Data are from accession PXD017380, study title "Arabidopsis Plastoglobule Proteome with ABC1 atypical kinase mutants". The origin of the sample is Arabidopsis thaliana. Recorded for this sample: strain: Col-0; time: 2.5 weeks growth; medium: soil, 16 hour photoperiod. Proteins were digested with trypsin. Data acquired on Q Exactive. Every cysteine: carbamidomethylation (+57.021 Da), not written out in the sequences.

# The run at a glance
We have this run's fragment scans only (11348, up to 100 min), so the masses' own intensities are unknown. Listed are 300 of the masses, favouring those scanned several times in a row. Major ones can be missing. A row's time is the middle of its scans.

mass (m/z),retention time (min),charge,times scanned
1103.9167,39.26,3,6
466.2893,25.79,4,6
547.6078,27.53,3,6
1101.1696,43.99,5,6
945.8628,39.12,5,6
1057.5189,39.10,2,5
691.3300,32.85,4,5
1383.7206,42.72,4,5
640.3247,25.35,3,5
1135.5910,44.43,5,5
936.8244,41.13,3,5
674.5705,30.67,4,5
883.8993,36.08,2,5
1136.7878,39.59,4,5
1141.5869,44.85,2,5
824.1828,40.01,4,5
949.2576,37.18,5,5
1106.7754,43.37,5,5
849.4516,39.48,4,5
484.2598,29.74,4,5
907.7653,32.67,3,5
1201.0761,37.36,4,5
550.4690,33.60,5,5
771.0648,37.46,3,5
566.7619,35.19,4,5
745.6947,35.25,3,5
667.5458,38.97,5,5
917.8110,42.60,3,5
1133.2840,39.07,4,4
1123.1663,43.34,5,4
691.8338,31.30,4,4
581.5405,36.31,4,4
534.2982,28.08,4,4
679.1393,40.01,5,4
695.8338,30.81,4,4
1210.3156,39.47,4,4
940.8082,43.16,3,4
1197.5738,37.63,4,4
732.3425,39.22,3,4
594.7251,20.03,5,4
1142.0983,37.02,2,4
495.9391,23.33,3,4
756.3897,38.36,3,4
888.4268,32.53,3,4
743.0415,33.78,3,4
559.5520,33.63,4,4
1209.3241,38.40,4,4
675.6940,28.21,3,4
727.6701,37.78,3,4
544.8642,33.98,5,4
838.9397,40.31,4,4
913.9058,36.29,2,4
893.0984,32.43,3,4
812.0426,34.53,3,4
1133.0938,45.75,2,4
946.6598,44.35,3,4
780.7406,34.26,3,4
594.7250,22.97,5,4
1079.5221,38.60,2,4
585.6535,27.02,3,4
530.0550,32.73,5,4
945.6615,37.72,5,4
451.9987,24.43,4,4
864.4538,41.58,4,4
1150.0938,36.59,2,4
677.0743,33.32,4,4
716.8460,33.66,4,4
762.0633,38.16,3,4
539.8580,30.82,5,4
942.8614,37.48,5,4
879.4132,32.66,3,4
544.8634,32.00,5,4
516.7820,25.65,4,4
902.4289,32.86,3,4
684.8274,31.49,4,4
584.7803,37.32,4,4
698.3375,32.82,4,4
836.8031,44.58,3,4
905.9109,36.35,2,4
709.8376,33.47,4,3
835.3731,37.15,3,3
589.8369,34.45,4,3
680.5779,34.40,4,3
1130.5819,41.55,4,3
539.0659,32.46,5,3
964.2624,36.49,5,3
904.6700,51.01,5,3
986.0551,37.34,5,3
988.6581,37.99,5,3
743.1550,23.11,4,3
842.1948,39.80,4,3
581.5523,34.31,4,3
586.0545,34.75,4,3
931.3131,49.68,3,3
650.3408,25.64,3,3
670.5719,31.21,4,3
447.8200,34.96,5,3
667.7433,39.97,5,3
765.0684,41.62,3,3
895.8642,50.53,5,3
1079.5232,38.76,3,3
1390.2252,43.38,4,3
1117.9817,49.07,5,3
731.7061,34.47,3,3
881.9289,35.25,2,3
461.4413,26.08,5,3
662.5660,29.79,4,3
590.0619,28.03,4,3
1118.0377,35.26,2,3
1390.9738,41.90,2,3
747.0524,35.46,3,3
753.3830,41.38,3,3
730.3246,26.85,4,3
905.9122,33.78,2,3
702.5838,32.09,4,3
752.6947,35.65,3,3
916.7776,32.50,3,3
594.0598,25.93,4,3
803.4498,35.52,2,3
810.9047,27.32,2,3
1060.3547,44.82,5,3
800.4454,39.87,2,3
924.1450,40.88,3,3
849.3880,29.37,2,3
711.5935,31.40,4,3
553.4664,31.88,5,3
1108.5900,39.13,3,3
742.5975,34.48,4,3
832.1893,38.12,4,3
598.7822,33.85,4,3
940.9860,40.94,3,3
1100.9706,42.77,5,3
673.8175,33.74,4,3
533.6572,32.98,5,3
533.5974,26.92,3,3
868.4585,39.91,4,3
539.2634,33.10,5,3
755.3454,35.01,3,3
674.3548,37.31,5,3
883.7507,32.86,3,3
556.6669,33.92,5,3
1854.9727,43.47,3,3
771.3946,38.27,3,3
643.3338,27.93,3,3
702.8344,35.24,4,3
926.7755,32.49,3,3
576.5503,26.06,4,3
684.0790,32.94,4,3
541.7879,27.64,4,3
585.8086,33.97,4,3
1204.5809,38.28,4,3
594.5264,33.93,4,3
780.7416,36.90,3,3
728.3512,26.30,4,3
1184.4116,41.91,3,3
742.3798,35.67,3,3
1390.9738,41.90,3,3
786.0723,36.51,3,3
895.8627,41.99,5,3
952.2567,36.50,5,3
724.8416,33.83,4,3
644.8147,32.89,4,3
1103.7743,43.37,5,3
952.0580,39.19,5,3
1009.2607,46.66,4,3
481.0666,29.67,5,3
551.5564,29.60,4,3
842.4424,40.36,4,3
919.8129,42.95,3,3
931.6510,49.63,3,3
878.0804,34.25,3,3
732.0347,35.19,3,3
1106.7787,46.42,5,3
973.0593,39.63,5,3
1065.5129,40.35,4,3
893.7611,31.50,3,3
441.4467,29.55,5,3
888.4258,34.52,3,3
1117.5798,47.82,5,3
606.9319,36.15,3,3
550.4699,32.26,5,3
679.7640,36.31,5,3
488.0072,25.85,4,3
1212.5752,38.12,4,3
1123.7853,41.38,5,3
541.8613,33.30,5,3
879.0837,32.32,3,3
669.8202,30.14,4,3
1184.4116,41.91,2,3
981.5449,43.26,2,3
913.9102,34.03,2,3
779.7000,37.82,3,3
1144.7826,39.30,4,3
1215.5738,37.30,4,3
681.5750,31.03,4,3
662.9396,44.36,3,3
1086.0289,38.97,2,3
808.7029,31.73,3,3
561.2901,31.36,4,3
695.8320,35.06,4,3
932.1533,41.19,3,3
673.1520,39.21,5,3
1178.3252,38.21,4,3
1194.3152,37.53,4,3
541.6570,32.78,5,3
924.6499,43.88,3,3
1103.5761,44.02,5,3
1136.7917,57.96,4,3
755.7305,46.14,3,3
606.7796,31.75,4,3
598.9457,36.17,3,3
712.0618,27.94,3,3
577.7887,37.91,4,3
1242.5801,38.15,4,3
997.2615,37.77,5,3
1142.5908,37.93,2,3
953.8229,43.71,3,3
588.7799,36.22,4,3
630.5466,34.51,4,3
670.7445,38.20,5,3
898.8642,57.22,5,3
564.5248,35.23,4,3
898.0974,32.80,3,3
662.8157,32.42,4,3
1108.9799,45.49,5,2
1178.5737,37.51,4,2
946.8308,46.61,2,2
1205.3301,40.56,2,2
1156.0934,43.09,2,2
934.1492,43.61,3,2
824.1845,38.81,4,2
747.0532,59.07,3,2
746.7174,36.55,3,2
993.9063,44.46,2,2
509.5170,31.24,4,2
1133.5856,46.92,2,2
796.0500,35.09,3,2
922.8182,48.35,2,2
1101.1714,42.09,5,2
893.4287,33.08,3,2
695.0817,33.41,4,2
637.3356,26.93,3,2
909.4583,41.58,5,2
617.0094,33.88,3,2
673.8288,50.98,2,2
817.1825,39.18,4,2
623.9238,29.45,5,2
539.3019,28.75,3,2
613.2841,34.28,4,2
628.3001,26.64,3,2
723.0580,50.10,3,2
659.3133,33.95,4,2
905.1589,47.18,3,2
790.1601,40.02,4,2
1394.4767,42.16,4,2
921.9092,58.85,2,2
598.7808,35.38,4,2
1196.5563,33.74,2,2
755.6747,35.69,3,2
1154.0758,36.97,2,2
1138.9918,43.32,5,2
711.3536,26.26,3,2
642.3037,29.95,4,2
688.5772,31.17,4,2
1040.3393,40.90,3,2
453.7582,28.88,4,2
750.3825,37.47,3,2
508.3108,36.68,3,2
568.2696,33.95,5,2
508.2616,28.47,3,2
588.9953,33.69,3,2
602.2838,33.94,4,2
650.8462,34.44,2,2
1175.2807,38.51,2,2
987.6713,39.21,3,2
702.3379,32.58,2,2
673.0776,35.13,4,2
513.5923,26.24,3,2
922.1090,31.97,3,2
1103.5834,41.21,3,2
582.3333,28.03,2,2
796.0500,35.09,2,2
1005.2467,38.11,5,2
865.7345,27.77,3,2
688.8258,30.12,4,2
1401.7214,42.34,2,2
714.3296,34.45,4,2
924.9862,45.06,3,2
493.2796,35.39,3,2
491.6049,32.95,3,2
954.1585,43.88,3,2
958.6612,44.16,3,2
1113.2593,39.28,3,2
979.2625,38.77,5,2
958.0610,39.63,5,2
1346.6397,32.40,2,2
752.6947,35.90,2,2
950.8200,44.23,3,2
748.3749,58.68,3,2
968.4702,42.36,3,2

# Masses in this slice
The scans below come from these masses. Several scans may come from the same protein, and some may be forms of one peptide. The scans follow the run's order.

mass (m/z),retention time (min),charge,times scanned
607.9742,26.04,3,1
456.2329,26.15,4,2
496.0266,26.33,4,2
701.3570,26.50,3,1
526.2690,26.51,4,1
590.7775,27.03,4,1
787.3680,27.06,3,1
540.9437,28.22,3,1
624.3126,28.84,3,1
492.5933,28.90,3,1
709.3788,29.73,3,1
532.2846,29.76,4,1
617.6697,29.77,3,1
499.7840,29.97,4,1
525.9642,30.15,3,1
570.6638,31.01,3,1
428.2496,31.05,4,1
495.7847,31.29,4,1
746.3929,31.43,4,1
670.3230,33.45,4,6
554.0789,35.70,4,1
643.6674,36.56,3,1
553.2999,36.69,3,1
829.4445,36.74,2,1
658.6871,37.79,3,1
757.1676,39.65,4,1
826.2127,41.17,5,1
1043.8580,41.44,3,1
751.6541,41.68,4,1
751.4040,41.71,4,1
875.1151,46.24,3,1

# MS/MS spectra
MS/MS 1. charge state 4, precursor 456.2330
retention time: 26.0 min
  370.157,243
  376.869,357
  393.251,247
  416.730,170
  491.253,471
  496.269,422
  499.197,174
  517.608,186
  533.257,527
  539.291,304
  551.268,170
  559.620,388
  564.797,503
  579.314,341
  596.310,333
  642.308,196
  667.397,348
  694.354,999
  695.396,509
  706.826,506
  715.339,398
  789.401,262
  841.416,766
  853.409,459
First choice: KEEEKISHFDGEFVK
Estimated probability: 0.90
Fragment assignments:
393.251,y3
579.314,y5
694.354,y6
841.416,y7
533.257,y9++
491.253,b8++
564.797,b9++
376.869,b9+++
715.339,b12++
370.157,b3-NH3
499.197,b4-NH3
642.308,b11-NH3++
706.826,b12-NH3++

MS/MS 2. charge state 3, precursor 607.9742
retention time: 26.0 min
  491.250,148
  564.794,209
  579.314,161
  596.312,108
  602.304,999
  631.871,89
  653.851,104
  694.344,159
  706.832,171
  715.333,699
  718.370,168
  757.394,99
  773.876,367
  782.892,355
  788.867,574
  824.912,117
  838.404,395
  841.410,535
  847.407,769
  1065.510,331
Same neutral mass as scan 1, at another charge and at about the same time. Recurring here: that scan's b8++, b9++, b12++, y5, y6 and y7.
First choice: KEEEKISHFDGEFVK
Estimated probability: 0.99
Fragment assignments:
579.314,y5
694.344,y6
841.410,y7
1065.510,y9
653.851,y11++
718.370,y12++
782.892,y13++
847.407,y14++
757.394,b6
491.250,b8++
564.794,b9++
715.333,b12++
788.867,b13++
838.404,b14++
773.876,y13-H2O++
706.832,b12-NH3++
602.304,parent-NH3+++

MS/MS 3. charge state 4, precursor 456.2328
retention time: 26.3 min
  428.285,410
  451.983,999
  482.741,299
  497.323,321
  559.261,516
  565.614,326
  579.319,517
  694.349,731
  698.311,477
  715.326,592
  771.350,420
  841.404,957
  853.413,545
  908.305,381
The same precursor as scan 1 and at about the same time. Recurring here: that scan's b12++, y5, y6 and y7.
First choice: KEEEKISHFDGEFVK
Estimated probability: 0.90
Fragment assignments:
579.319,y5
694.349,y6
841.404,y7
715.326,b12++
559.261,b14+++
482.741,b8-NH3++
451.983,parent-NH3++++

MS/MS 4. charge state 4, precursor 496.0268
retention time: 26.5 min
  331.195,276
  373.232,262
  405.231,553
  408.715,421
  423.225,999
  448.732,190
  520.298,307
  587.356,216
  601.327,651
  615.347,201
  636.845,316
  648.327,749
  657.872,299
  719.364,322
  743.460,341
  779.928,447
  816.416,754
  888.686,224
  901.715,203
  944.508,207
First choice: HATIPFKLEKPASTESPK
Estimated probability: 0.99
Fragment assignments:
331.195,y3
648.327,y6
719.364,y7
816.416,y8
408.715,y8++
944.508,y9
657.872,y12++
779.928,y14++
615.347,y17+++
520.298,b5
405.231,b4-H2O

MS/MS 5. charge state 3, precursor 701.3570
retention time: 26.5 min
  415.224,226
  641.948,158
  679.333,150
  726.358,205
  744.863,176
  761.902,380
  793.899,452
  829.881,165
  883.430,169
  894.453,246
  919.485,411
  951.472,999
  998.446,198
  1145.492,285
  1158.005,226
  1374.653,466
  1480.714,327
First choice: SIDSLVITKM[Oxidation]DGTTNEHPK
Estimated probability: 0.90
Fragment assignments:
883.430,y8
1145.492,y10
793.899,y14++
951.472,y17++
761.902,y14-CH4SO++

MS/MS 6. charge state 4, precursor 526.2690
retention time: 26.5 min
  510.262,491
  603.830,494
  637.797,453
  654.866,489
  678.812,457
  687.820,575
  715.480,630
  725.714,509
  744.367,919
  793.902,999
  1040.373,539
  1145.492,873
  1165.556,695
First choice: SIDSLVITKM[Oxidation]DGTTNEHPK
Estimated probability: 0.90
Fragment assignments:
510.262,y4
1145.492,y10
687.820,y12++
744.367,y13++
793.902,y14++
678.812,y12-H2O++

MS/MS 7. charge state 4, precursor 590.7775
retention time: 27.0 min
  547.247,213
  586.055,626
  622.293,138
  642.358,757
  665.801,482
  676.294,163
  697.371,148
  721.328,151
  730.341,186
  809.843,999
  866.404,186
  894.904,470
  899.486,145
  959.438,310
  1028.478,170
First choice: SIELEGLCQSSQSKHEDAEGR
Estimated probability: 0.90
Fragment assignments:
547.247,y5
676.294,y6
1028.478,y9
622.293,y11++
665.801,y12++
809.843,y14++
866.404,y15++
894.904,y16++
959.438,y17++
721.328,y13-NH3++

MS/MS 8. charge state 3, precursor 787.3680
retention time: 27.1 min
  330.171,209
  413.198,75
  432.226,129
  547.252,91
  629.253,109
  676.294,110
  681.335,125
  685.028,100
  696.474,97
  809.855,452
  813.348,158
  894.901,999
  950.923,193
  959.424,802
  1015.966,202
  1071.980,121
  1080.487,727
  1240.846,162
The same neutral mass as scan 7, in a different charge state and at about the same time. Shared peaks include scan 7's y5, y6, y14++, y16++ and y17++.
First choice: SIELEGLCQSSQSKHEDAEGR
Estimated probability: 0.90
Fragment assignments:
432.226,y4
547.252,y5
676.294,y6
813.348,y7
809.855,y14++
894.901,y16++
959.424,y17++
1015.966,y18++
1080.487,y19++
330.171,b3
950.923,y17-NH3++
1071.980,y19-NH3++

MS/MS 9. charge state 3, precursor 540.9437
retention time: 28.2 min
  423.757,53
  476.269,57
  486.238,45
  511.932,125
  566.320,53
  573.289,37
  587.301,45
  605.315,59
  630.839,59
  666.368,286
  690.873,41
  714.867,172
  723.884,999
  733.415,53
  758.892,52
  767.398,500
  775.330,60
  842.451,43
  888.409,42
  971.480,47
First choice: SSDAERELKELSEK
Estimated probability: 0.99
Fragment assignments:
476.269,y4
605.315,y5
733.415,y6
423.757,y7++
566.320,y9++
630.839,y10++
666.368,y11++
723.884,y12++
767.398,y13++
511.932,y13+++
775.330,b7
888.409,b8
573.289,b10++
587.301,y5-H2O
714.867,y12-H2O++
758.892,y13-NH3++
486.238,int(AERE)

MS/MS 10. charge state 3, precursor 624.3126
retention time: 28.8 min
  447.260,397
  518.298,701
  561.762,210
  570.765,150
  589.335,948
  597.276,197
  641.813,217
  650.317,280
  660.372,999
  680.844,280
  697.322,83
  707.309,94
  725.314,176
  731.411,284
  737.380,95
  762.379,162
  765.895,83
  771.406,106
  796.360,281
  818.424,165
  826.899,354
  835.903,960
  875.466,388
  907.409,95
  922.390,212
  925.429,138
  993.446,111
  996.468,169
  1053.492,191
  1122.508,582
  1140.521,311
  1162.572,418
First choice: SLEELHSEAGSAAAAATQK
Estimated probability: 0.99
Fragment assignments:
447.260,y4
518.298,y5
589.335,y6
660.372,y7
731.411,y8
875.466,y10
1162.572,y13
650.317,y14++
835.903,y17++
925.429,b8
996.468,b9
1053.492,b10
1140.521,b11
570.765,b11++
641.813,y14-NH3++
762.379,y16-H2O++
826.899,y17-H2O++
907.409,b8-H2O
1122.508,b11-H2O
561.762,b11-H2O++
597.276,b12-H2O++

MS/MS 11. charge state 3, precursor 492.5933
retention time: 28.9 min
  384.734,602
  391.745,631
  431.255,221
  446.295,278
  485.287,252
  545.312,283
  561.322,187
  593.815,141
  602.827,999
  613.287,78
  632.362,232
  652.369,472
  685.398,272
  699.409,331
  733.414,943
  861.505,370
First choice: GDVDDLKTADISVK
Estimated probability: 0.99
Fragment assignments:
446.295,y4
561.322,y5
632.362,y6
733.414,y7
861.505,y8
431.255,y8++
545.312,y10++
602.827,y11++
652.369,y12++
593.815,y11-H2O++

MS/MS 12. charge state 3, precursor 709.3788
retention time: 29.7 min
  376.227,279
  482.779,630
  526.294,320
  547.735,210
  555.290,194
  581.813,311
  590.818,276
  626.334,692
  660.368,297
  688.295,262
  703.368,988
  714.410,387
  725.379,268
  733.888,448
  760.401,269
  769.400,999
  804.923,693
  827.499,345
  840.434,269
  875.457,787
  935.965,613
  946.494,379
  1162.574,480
Compared with scan 10, this peptide measures about 255.20 Da heavier. Recurring here: scan 10's y7, y10 and y13.
First choice: LK[Methyl]SLEELHSEAGSAAAAATQK
Estimated probability: 0.80
Fragment assignments:
660.368,y7
875.457,y10
946.494,y11
1162.574,y13
935.965,y19++
714.410,b6
827.499,b7
482.779,b8++
526.294,b9++
590.818,b10++
626.334,b11++
733.888,b14++
769.400,b15++
804.923,b16++
840.434,b17++
581.813,b10-H2O++
725.379,b14-NH3++
760.401,b15-H2O++
703.368,parent-H2O+++

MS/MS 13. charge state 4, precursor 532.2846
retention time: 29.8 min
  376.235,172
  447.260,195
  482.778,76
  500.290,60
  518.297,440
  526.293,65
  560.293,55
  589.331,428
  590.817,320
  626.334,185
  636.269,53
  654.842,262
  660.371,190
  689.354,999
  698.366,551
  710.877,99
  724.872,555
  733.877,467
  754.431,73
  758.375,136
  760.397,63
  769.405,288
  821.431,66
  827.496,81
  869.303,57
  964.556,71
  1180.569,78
First choice: LK[Methyl]SLEELHSEAGSAAAAATQK
Estimated probability: 0.35
Other candidates: LKSLEE[Methyl]LHSEAGSAAAAATQK [0.25]; LKSLE[Methyl]ELHSEAGSAAAAATQK [0.25]
Fragment assignments for the leading candidate:
447.260,y4
518.297,y5
589.331,y6
660.371,y7
827.496,b7
964.556,b8
482.778,b8++
526.293,b9++
590.817,b10++
626.334,b11++
654.842,b12++
698.366,b13++
733.877,b14++
769.405,b15++
500.290,y5-H2O
689.354,b13-H2O++
724.872,b14-H2O++
760.397,b15-H2O++

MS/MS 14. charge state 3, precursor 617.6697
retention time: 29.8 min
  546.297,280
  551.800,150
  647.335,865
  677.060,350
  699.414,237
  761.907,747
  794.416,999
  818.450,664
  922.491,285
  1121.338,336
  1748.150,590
First choice: SQIKELETKFTAAEQK
Estimated probability: 0.90
Fragment assignments:
546.297,y5
647.335,y6
794.416,y7
922.491,y8
761.907,y13++
818.450,y14++
699.414,b6

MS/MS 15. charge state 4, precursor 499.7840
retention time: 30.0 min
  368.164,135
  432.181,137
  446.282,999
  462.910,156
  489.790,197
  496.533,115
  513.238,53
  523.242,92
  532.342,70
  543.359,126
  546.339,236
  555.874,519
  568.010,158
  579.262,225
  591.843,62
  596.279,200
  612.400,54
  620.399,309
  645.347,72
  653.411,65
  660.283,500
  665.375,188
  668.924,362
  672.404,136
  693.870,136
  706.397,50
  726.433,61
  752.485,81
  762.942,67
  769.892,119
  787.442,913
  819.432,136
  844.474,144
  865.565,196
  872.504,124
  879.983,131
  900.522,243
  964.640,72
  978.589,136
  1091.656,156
First choice: M[Oxidation]FHLDPESKRPALVLVK
Estimated probability: 0.90
Fragment assignments:
555.874,y10++
620.399,y11++
668.924,y12++
446.282,y12+++
726.433,y13++
568.010,y15+++
660.283,b5
769.892,b13++
819.432,b14++

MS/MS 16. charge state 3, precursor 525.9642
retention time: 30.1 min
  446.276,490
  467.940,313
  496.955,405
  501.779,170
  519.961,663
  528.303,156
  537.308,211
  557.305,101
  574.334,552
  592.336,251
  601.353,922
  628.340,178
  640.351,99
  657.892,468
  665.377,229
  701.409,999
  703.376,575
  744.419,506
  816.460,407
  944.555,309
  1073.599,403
First choice: SSSLKEKLEQTLGR
Estimated probability: 0.99
Fragment assignments:
446.276,y4
574.334,y5
703.376,y6
816.460,y7
944.555,y8
1073.599,y9
537.308,y9++
601.353,y10++
657.892,y11++
701.409,y12++
467.940,y12+++
496.955,y13+++
501.779,b9++
557.305,y5-NH3
528.303,y9-H2O++
519.961,parent-H2O+++

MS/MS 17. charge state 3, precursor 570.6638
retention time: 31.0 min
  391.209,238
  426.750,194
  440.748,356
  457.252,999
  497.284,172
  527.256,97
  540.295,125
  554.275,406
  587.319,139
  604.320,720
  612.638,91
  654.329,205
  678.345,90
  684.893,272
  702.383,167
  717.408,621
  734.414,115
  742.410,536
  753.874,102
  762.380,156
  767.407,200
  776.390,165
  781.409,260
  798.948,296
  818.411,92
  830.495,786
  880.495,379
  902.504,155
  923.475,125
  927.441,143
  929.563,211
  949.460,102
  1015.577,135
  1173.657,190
First choice: LLDSKSHVLLFPGGAR
Estimated probability: 0.99
Fragment assignments:
457.252,y5
604.320,y6
717.408,y7
830.495,y8
929.563,y9
684.893,y13++
742.410,y14++
798.948,y15++
781.409,b7
391.209,b7++
880.495,b8
440.748,b8++
497.284,b9++
540.295,b5-NH3

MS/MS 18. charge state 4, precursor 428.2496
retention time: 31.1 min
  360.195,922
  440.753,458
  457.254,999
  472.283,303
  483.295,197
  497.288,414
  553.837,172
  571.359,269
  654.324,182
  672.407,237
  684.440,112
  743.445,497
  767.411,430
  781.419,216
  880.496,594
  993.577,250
The same neutral mass as scan 17, in a different charge state and at about the same time. Recurring here: that scan's b7, b8, b8++, b9++ and y5.
First choice: LLDSKSHVLLFPGGAR
Estimated probability: 0.90
Fragment assignments:
360.195,y4
457.254,y5
781.419,b7
880.496,b8
440.753,b8++
993.577,b9
497.288,b9++
553.837,b10++

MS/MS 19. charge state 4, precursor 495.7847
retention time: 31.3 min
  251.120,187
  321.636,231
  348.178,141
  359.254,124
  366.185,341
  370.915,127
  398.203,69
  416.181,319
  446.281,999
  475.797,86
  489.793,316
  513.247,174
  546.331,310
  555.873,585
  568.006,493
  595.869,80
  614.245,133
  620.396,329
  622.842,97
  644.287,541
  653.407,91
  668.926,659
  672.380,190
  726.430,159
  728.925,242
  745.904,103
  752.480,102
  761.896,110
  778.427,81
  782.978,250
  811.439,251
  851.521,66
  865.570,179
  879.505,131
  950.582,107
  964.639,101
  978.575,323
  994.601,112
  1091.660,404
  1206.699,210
Compared with scan 15, this peptide measures about 16.00 Da lighter. Shared peaks include that scan's y10++, y11++, y12++, y12+++, y13++ and y15+++. Shifted by that mass, divided by the ion's charge: scan 15's b5 to 644.287, b13++ to 761.896, b14++ to 811.439.
First choice: MFHLDPESKRPALVLVK
Estimated probability: 0.99
Fragment assignments:
555.873,y10++
370.915,y10+++
620.396,y11++
668.926,y12++
446.281,y12+++
726.430,y13++
782.978,y14++
851.521,y15++
568.006,y15+++
416.181,b3
644.287,b5
761.896,b13++
811.439,b14++
251.120,a2
513.247,int(FHLD)

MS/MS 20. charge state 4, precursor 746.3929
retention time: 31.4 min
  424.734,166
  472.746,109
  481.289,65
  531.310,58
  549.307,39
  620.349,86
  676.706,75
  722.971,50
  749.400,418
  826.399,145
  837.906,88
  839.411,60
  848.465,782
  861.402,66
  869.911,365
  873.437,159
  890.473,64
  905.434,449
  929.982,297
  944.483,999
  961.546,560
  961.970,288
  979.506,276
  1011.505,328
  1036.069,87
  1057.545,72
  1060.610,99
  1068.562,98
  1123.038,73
First choice: IHAVQAEVLVLASGKDM[Oxidation]M[Oxidation]LPSQEEAKR
Estimated probability: 0.90
Fragment assignments:
944.483,y8
472.746,y8++
1057.545,y9
826.399,y14++
869.911,y15++
905.434,y16++
961.970,y17++
1011.505,y18++
549.307,b5
620.349,b6
749.400,b7
848.465,b8
424.734,b8++
961.546,b9
1060.610,b10
1068.562,b20++
837.906,y15-CH4SO++
861.402,y15-NH3++
979.506,y18-CH4SO++
531.310,b5-H2O

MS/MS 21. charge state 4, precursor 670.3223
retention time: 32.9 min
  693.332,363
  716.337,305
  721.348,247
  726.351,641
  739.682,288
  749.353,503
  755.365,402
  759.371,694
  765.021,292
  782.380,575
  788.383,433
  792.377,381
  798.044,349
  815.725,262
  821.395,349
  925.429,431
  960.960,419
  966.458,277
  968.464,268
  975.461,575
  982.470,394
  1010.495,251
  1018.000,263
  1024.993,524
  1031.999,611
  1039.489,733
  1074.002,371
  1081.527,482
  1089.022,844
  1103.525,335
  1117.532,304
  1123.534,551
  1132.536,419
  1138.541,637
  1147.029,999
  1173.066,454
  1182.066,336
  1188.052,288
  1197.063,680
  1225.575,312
First choice: unidentified

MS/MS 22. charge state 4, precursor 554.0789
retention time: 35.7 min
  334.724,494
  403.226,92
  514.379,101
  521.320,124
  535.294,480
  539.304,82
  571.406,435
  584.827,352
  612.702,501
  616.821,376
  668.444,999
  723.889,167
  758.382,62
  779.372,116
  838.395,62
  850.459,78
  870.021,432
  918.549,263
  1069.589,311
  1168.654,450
First choice: TLYPGGYKRPELAVPGLLLR
Estimated probability: 0.90
Fragment assignments:
514.379,y4
668.444,y6
334.724,y6++
870.021,y16++
918.549,y17++
612.702,y17+++
723.889,b13++
850.459,b16++

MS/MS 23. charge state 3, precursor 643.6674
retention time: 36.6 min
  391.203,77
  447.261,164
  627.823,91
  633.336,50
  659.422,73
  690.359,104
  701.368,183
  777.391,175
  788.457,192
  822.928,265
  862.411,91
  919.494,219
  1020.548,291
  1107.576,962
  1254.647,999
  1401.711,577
First choice: NAVGSVFFSTMEDGKIVK
Estimated probability: 0.90
Fragment assignments:
659.422,y6
788.457,y7
919.494,y8
1020.548,y9
1107.576,y10
1254.647,y11
627.823,y11++
1401.711,y12
701.368,y12++
822.928,y15++
391.203,int(GSVF)

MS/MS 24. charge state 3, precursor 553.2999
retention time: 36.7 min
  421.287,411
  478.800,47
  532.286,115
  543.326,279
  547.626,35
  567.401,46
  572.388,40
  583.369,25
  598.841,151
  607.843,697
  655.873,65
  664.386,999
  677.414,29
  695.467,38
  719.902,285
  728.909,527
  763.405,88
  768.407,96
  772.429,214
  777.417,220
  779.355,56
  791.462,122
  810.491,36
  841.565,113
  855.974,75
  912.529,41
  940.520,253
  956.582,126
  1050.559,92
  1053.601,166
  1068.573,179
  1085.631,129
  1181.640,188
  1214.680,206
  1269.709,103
First choice: NSELEEDLRIALQK
Estimated probability: 0.99
Fragment assignments:
841.565,y7
421.287,y7++
478.800,y8++
1085.631,y9
543.326,y9++
1214.680,y10
607.843,y10++
664.386,y11++
728.909,y12++
772.429,y13++
598.841,y10-H2O++
655.873,y11-NH3++
719.902,y12-H2O++
547.626,parent-NH3+++

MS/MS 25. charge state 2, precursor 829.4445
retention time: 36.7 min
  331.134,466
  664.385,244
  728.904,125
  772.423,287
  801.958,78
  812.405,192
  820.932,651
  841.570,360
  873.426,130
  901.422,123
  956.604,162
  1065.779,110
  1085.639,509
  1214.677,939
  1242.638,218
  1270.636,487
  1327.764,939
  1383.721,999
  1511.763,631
The same neutral mass as scan 24, in a different charge state and at about the same time. The peaks in common include scan 24's y7, y9, y10, y11++, y12++ and y13++.
First choice: NSELEEDLRIALQK
Estimated probability: 0.99
Fragment assignments:
841.570,y7
956.604,y8
1085.639,y9
1214.677,y10
1327.764,y11
664.385,y11++
728.904,y12++
772.423,y13++
1270.636,b11
1383.721,b12
1511.763,b13
1242.638,a11
820.932,parent-NH3++

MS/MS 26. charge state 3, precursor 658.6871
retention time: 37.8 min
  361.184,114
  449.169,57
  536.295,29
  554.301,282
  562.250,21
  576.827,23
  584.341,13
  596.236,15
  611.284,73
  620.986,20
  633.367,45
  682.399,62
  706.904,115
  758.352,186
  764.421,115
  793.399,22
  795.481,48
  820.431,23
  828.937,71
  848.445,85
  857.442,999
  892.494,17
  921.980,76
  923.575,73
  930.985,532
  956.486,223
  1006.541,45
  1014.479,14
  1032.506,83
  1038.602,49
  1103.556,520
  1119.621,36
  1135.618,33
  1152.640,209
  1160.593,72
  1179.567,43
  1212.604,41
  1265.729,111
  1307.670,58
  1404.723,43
First choice: IFGEDFLNDKLKPFYK
Estimated probability: 0.99
Fragment assignments:
554.301,y4
682.399,y5
795.481,y6
923.575,y7
1038.602,y8
1152.640,y9
576.827,y9++
1265.729,y10
633.367,y10++
706.904,y11++
764.421,y12++
828.937,y13++
857.442,y14++
930.985,y15++
562.250,b5
1179.567,b10
1135.618,y9-NH3
820.431,y13-NH3++
848.445,y14-H2O++
921.980,y15-H2O++
449.169,int(FGED)

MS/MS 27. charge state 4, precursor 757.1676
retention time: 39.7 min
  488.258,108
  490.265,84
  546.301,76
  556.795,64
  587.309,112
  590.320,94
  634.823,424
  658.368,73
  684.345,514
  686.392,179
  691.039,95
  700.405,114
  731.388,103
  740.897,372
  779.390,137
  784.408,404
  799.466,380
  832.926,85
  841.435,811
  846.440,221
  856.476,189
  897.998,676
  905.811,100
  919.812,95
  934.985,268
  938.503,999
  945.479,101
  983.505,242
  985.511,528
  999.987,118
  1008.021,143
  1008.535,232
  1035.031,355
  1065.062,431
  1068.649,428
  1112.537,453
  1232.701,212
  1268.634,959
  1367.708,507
First choice: VLTSGNKVVLGYLNSLVGVEHDQLNAASK
Estimated probability: 0.99
Fragment assignments:
490.265,y5
846.440,y8
983.505,y9
1112.537,y10
1268.634,y12
634.823,y12++
1367.708,y13
684.345,y13++
740.897,y14++
784.408,y15++
841.435,y16++
1008.021,y19++
938.503,y27+++
700.405,b7
799.466,b8
1068.649,b11
832.926,y16-NH3++

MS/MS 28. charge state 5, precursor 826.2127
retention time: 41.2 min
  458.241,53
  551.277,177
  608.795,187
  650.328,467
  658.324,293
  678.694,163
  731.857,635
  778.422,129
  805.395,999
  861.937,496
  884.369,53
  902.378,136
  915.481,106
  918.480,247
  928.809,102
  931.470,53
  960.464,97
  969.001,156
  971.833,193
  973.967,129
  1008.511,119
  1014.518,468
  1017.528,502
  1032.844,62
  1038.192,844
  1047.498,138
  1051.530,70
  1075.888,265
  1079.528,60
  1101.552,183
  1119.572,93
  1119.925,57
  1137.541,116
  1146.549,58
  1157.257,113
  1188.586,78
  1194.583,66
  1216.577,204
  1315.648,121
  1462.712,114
First choice: IDATEENELAQEYRVQGFPTLLFFVDGEHKPYTGGR
Estimated probability: 0.99
Fragment assignments:
650.328,y6
778.422,y7
915.481,y8
458.241,y8++
1101.552,y10
551.277,y10++
1216.577,y11
608.795,y11++
1315.648,y12
658.324,y12++
1462.712,y13
731.857,y13++
805.395,y14++
861.937,y15++
918.480,y16++
969.001,y17++
1017.528,y18++
678.694,y18+++
1119.572,y20++
928.809,y24+++
971.833,y25+++
1014.518,y26+++
1038.192,y27+++
1075.888,y28+++
902.378,b8
973.967,b17++
1047.498,b18++
1146.549,b20++
884.369,b8-H2O
1137.541,b20-H2O++
1194.583,b21-NH3++

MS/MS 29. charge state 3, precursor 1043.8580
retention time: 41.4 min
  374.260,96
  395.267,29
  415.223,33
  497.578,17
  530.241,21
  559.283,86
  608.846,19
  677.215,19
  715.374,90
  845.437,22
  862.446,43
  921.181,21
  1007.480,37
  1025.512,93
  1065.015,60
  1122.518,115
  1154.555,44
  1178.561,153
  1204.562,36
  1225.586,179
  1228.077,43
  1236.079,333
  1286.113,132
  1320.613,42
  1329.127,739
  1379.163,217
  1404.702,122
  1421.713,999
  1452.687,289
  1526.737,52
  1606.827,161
First choice: LIFVSVDLDNEDYGKPVAEYFGVSGNGPK
Estimated probability: 0.90
Fragment assignments:
415.223,y4
559.283,y6
715.374,y8
862.446,y9
1025.512,y10
1154.555,y11
1225.586,y12
1421.713,y14
1606.827,y16
1007.480,y19++
1178.561,y22++
1236.079,y23++
1329.127,y25++
1404.702,y14-NH3
1320.613,y25-NH3++
1228.077,b22-NH3++

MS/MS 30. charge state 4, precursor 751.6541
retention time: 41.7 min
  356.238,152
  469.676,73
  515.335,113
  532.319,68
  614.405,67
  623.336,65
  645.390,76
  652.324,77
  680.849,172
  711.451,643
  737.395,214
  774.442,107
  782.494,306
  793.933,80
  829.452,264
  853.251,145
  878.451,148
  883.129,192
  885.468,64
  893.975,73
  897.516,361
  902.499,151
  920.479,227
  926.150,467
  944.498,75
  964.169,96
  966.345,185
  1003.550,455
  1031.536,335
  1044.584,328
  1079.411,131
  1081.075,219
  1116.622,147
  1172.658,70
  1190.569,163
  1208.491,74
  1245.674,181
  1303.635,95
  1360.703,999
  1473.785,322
First choice: LLETEQKVSSTEALIDELTQELEQKK at M+1
Estimated probability: 0.99
Fragment assignments:
532.319,y4
645.390,y5
774.442,y6
902.499,y7
1003.550,y8
1116.622,y9
1245.674,y10
623.336,y10++
1360.703,y11
680.849,y11++
1473.785,y12
737.395,y12++
793.933,y13++
829.452,y14++
893.975,y15++
944.498,y16++
1031.536,y18++
1081.075,y19++
883.129,y23+++
926.150,y24+++
885.468,y7-NH3

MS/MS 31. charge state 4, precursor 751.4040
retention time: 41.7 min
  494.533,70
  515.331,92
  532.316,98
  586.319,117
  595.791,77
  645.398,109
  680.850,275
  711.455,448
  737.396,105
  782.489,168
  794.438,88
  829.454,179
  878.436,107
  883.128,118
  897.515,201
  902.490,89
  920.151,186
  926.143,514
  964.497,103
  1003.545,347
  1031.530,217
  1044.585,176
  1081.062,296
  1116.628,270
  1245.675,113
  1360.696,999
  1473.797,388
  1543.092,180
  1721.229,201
First choice: LLETEQKVSSTEALIDELTQELEQKK
Estimated probability: 0.99
Fragment assignments:
532.316,y4
645.398,y5
902.490,y7
1003.545,y8
1116.628,y9
1245.675,y10
1360.696,y11
680.850,y11++
1473.797,y12
737.396,y12++
829.454,y14++
1031.530,y18++
1081.062,y19++
883.128,y23+++
926.143,y24+++
586.319,b5

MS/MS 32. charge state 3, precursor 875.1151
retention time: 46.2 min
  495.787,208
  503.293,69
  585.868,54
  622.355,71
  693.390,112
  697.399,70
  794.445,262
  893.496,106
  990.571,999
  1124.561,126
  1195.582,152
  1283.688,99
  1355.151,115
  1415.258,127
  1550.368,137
First choice: AFDYGDWIKVFGAYPVTATNLFK
Estimated probability: 0.90
Fragment assignments:
622.355,y5
693.390,y6
794.445,y7
893.496,y8
990.571,y9
495.787,y9++
1195.582,b10

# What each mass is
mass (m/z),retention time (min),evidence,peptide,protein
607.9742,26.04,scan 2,KEEEKISHFDGEFVK,PDIL1-4
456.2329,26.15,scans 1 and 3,KEEEKISHFDGEFVK,PDIL1-4
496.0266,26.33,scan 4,HATIPFKLEKPASTESPK,PDIL1-4
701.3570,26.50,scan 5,SIDSLVITKM[Oxidation]DGTTNEHPK,PDIL1-4
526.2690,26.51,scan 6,SIDSLVITKM[Oxidation]DGTTNEHPK,PDIL1-4
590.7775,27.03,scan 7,SIELEGLCQSSQSKHEDAEGR,WIT1/2 N-terminal helical bundle domain-containing protein (A0A178VW20)
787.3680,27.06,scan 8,SIELEGLCQSSQSKHEDAEGR,WIT1/2 N-terminal helical bundle domain-containing protein (A0A178VW20)
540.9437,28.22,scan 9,SSDAERELKELSEK,WIT1/2 N-terminal helical bundle domain-containing protein (A0A178VW20)
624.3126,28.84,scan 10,SLEELHSEAGSAAAAATQK,WIT1/2 N-terminal helical bundle domain-containing protein (A0A178VW20)
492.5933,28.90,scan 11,GDVDDLKTADISVK,WIT1/2 N-terminal helical bundle domain-containing protein (A0A178VW20)
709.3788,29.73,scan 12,LK[Methyl]SLEELHSEAGSAAAAATQK (uncertain),"WIT1/2 N-terminal helical bundle domain-containing protein (A0A178VW20), if the peptide is right"
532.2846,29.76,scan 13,LK[Methyl]SLEELHSEAGSAAAAATQK (site uncertain),WIT1/2 N-terminal helical bundle domain-containing protein (A0A178VW20)
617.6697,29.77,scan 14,SQIKELETKFTAAEQK,WIT1/2 N-terminal helical bundle domain-containing protein (A0A178VW20)
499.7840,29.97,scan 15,M[Oxidation]FHLDPESKRPALVLVK,PDIL1-4
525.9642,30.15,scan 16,SSSLKEKLEQTLGR,WIT1/2 N-terminal helical bundle domain-containing protein (A0A178VW20)
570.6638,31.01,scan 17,LLDSKSHVLLFPGGAR,PES1
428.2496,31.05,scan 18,LLDSKSHVLLFPGGAR,PES1
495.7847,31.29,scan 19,MFHLDPESKRPALVLVK,PDIL1-4
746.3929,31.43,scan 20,IHAVQAEVLVLASGKDM[Oxidation]M[Oxidation]LPSQEEAKR,PES1
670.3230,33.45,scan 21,unassigned,-
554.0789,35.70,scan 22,TLYPGGYKRPELAVPGLLLR,FZL
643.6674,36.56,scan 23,NAVGSVFFSTMEDGKIVK,PES1
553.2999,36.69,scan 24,NSELEEDLRIALQK,WIT1/2 N-terminal helical bundle domain-containing protein (A0A178VW20)
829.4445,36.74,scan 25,NSELEEDLRIALQK,WIT1/2 N-terminal helical bundle domain-containing protein (A0A178VW20)
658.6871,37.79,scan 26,IFGEDFLNDKLKPFYK,PDIL1-4
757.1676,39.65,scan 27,VLTSGNKVVLGYLNSLVGVEHDQLNAASK,PDIL1-4
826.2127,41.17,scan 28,IDATEENELAQEYRVQGFPTLLFFVDGEHKPYTGGR,PDIL1-4
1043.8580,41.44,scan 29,LIFVSVDLDNEDYGKPVAEYFGVSGNGPK,PDIL1-4
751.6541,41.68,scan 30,LLETEQKVSSTEALIDELTQELEQKK at M+1,WIT1/2 N-terminal helical bundle domain-containing protein (A0A178VW20)
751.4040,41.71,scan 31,LLETEQKVSSTEALIDELTQELEQKK,WIT1/2 N-terminal helical bundle domain-containing protein (A0A178VW20)
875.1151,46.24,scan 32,AFDYGDWIKVFGAYPVTATNLFK,PES1

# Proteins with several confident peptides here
- Scans 1, 2, 3, 4, 5, 6, 15, 19, 26, 27, 28 and 29: 8 peptides of Protein disulfide isomerase-like 1-4 (PDIL1-4, Q9FF55). These scans cover residues 159-194, 223-251, 269-300, 362-390, 416-431, 490-508 and 548-565 of its 597 residues.
- Scans 7, 8, 9, 10, 11, 13, 14, 16, 24, 25, 30 and 31: 9 peptides of WIT1/2 N-terminal helical bundle domain-containing protein (AXX17_At2g28560, A0A178VW20). These scans cover residues 17-30, 301-326, 454-474, 494-509, 524-537, 580-593, 608-628 and 850-863 of its 1333 residues. Scan 12 may belong here too.
- Scans 17, 18, 20, 23 and 32: 4 peptides of Phytyl ester synthase 1, chloroplastic (PES1, Q9ZVN2). These scans cover residues 322-348, 419-436 and 492-530 of its 704 residues.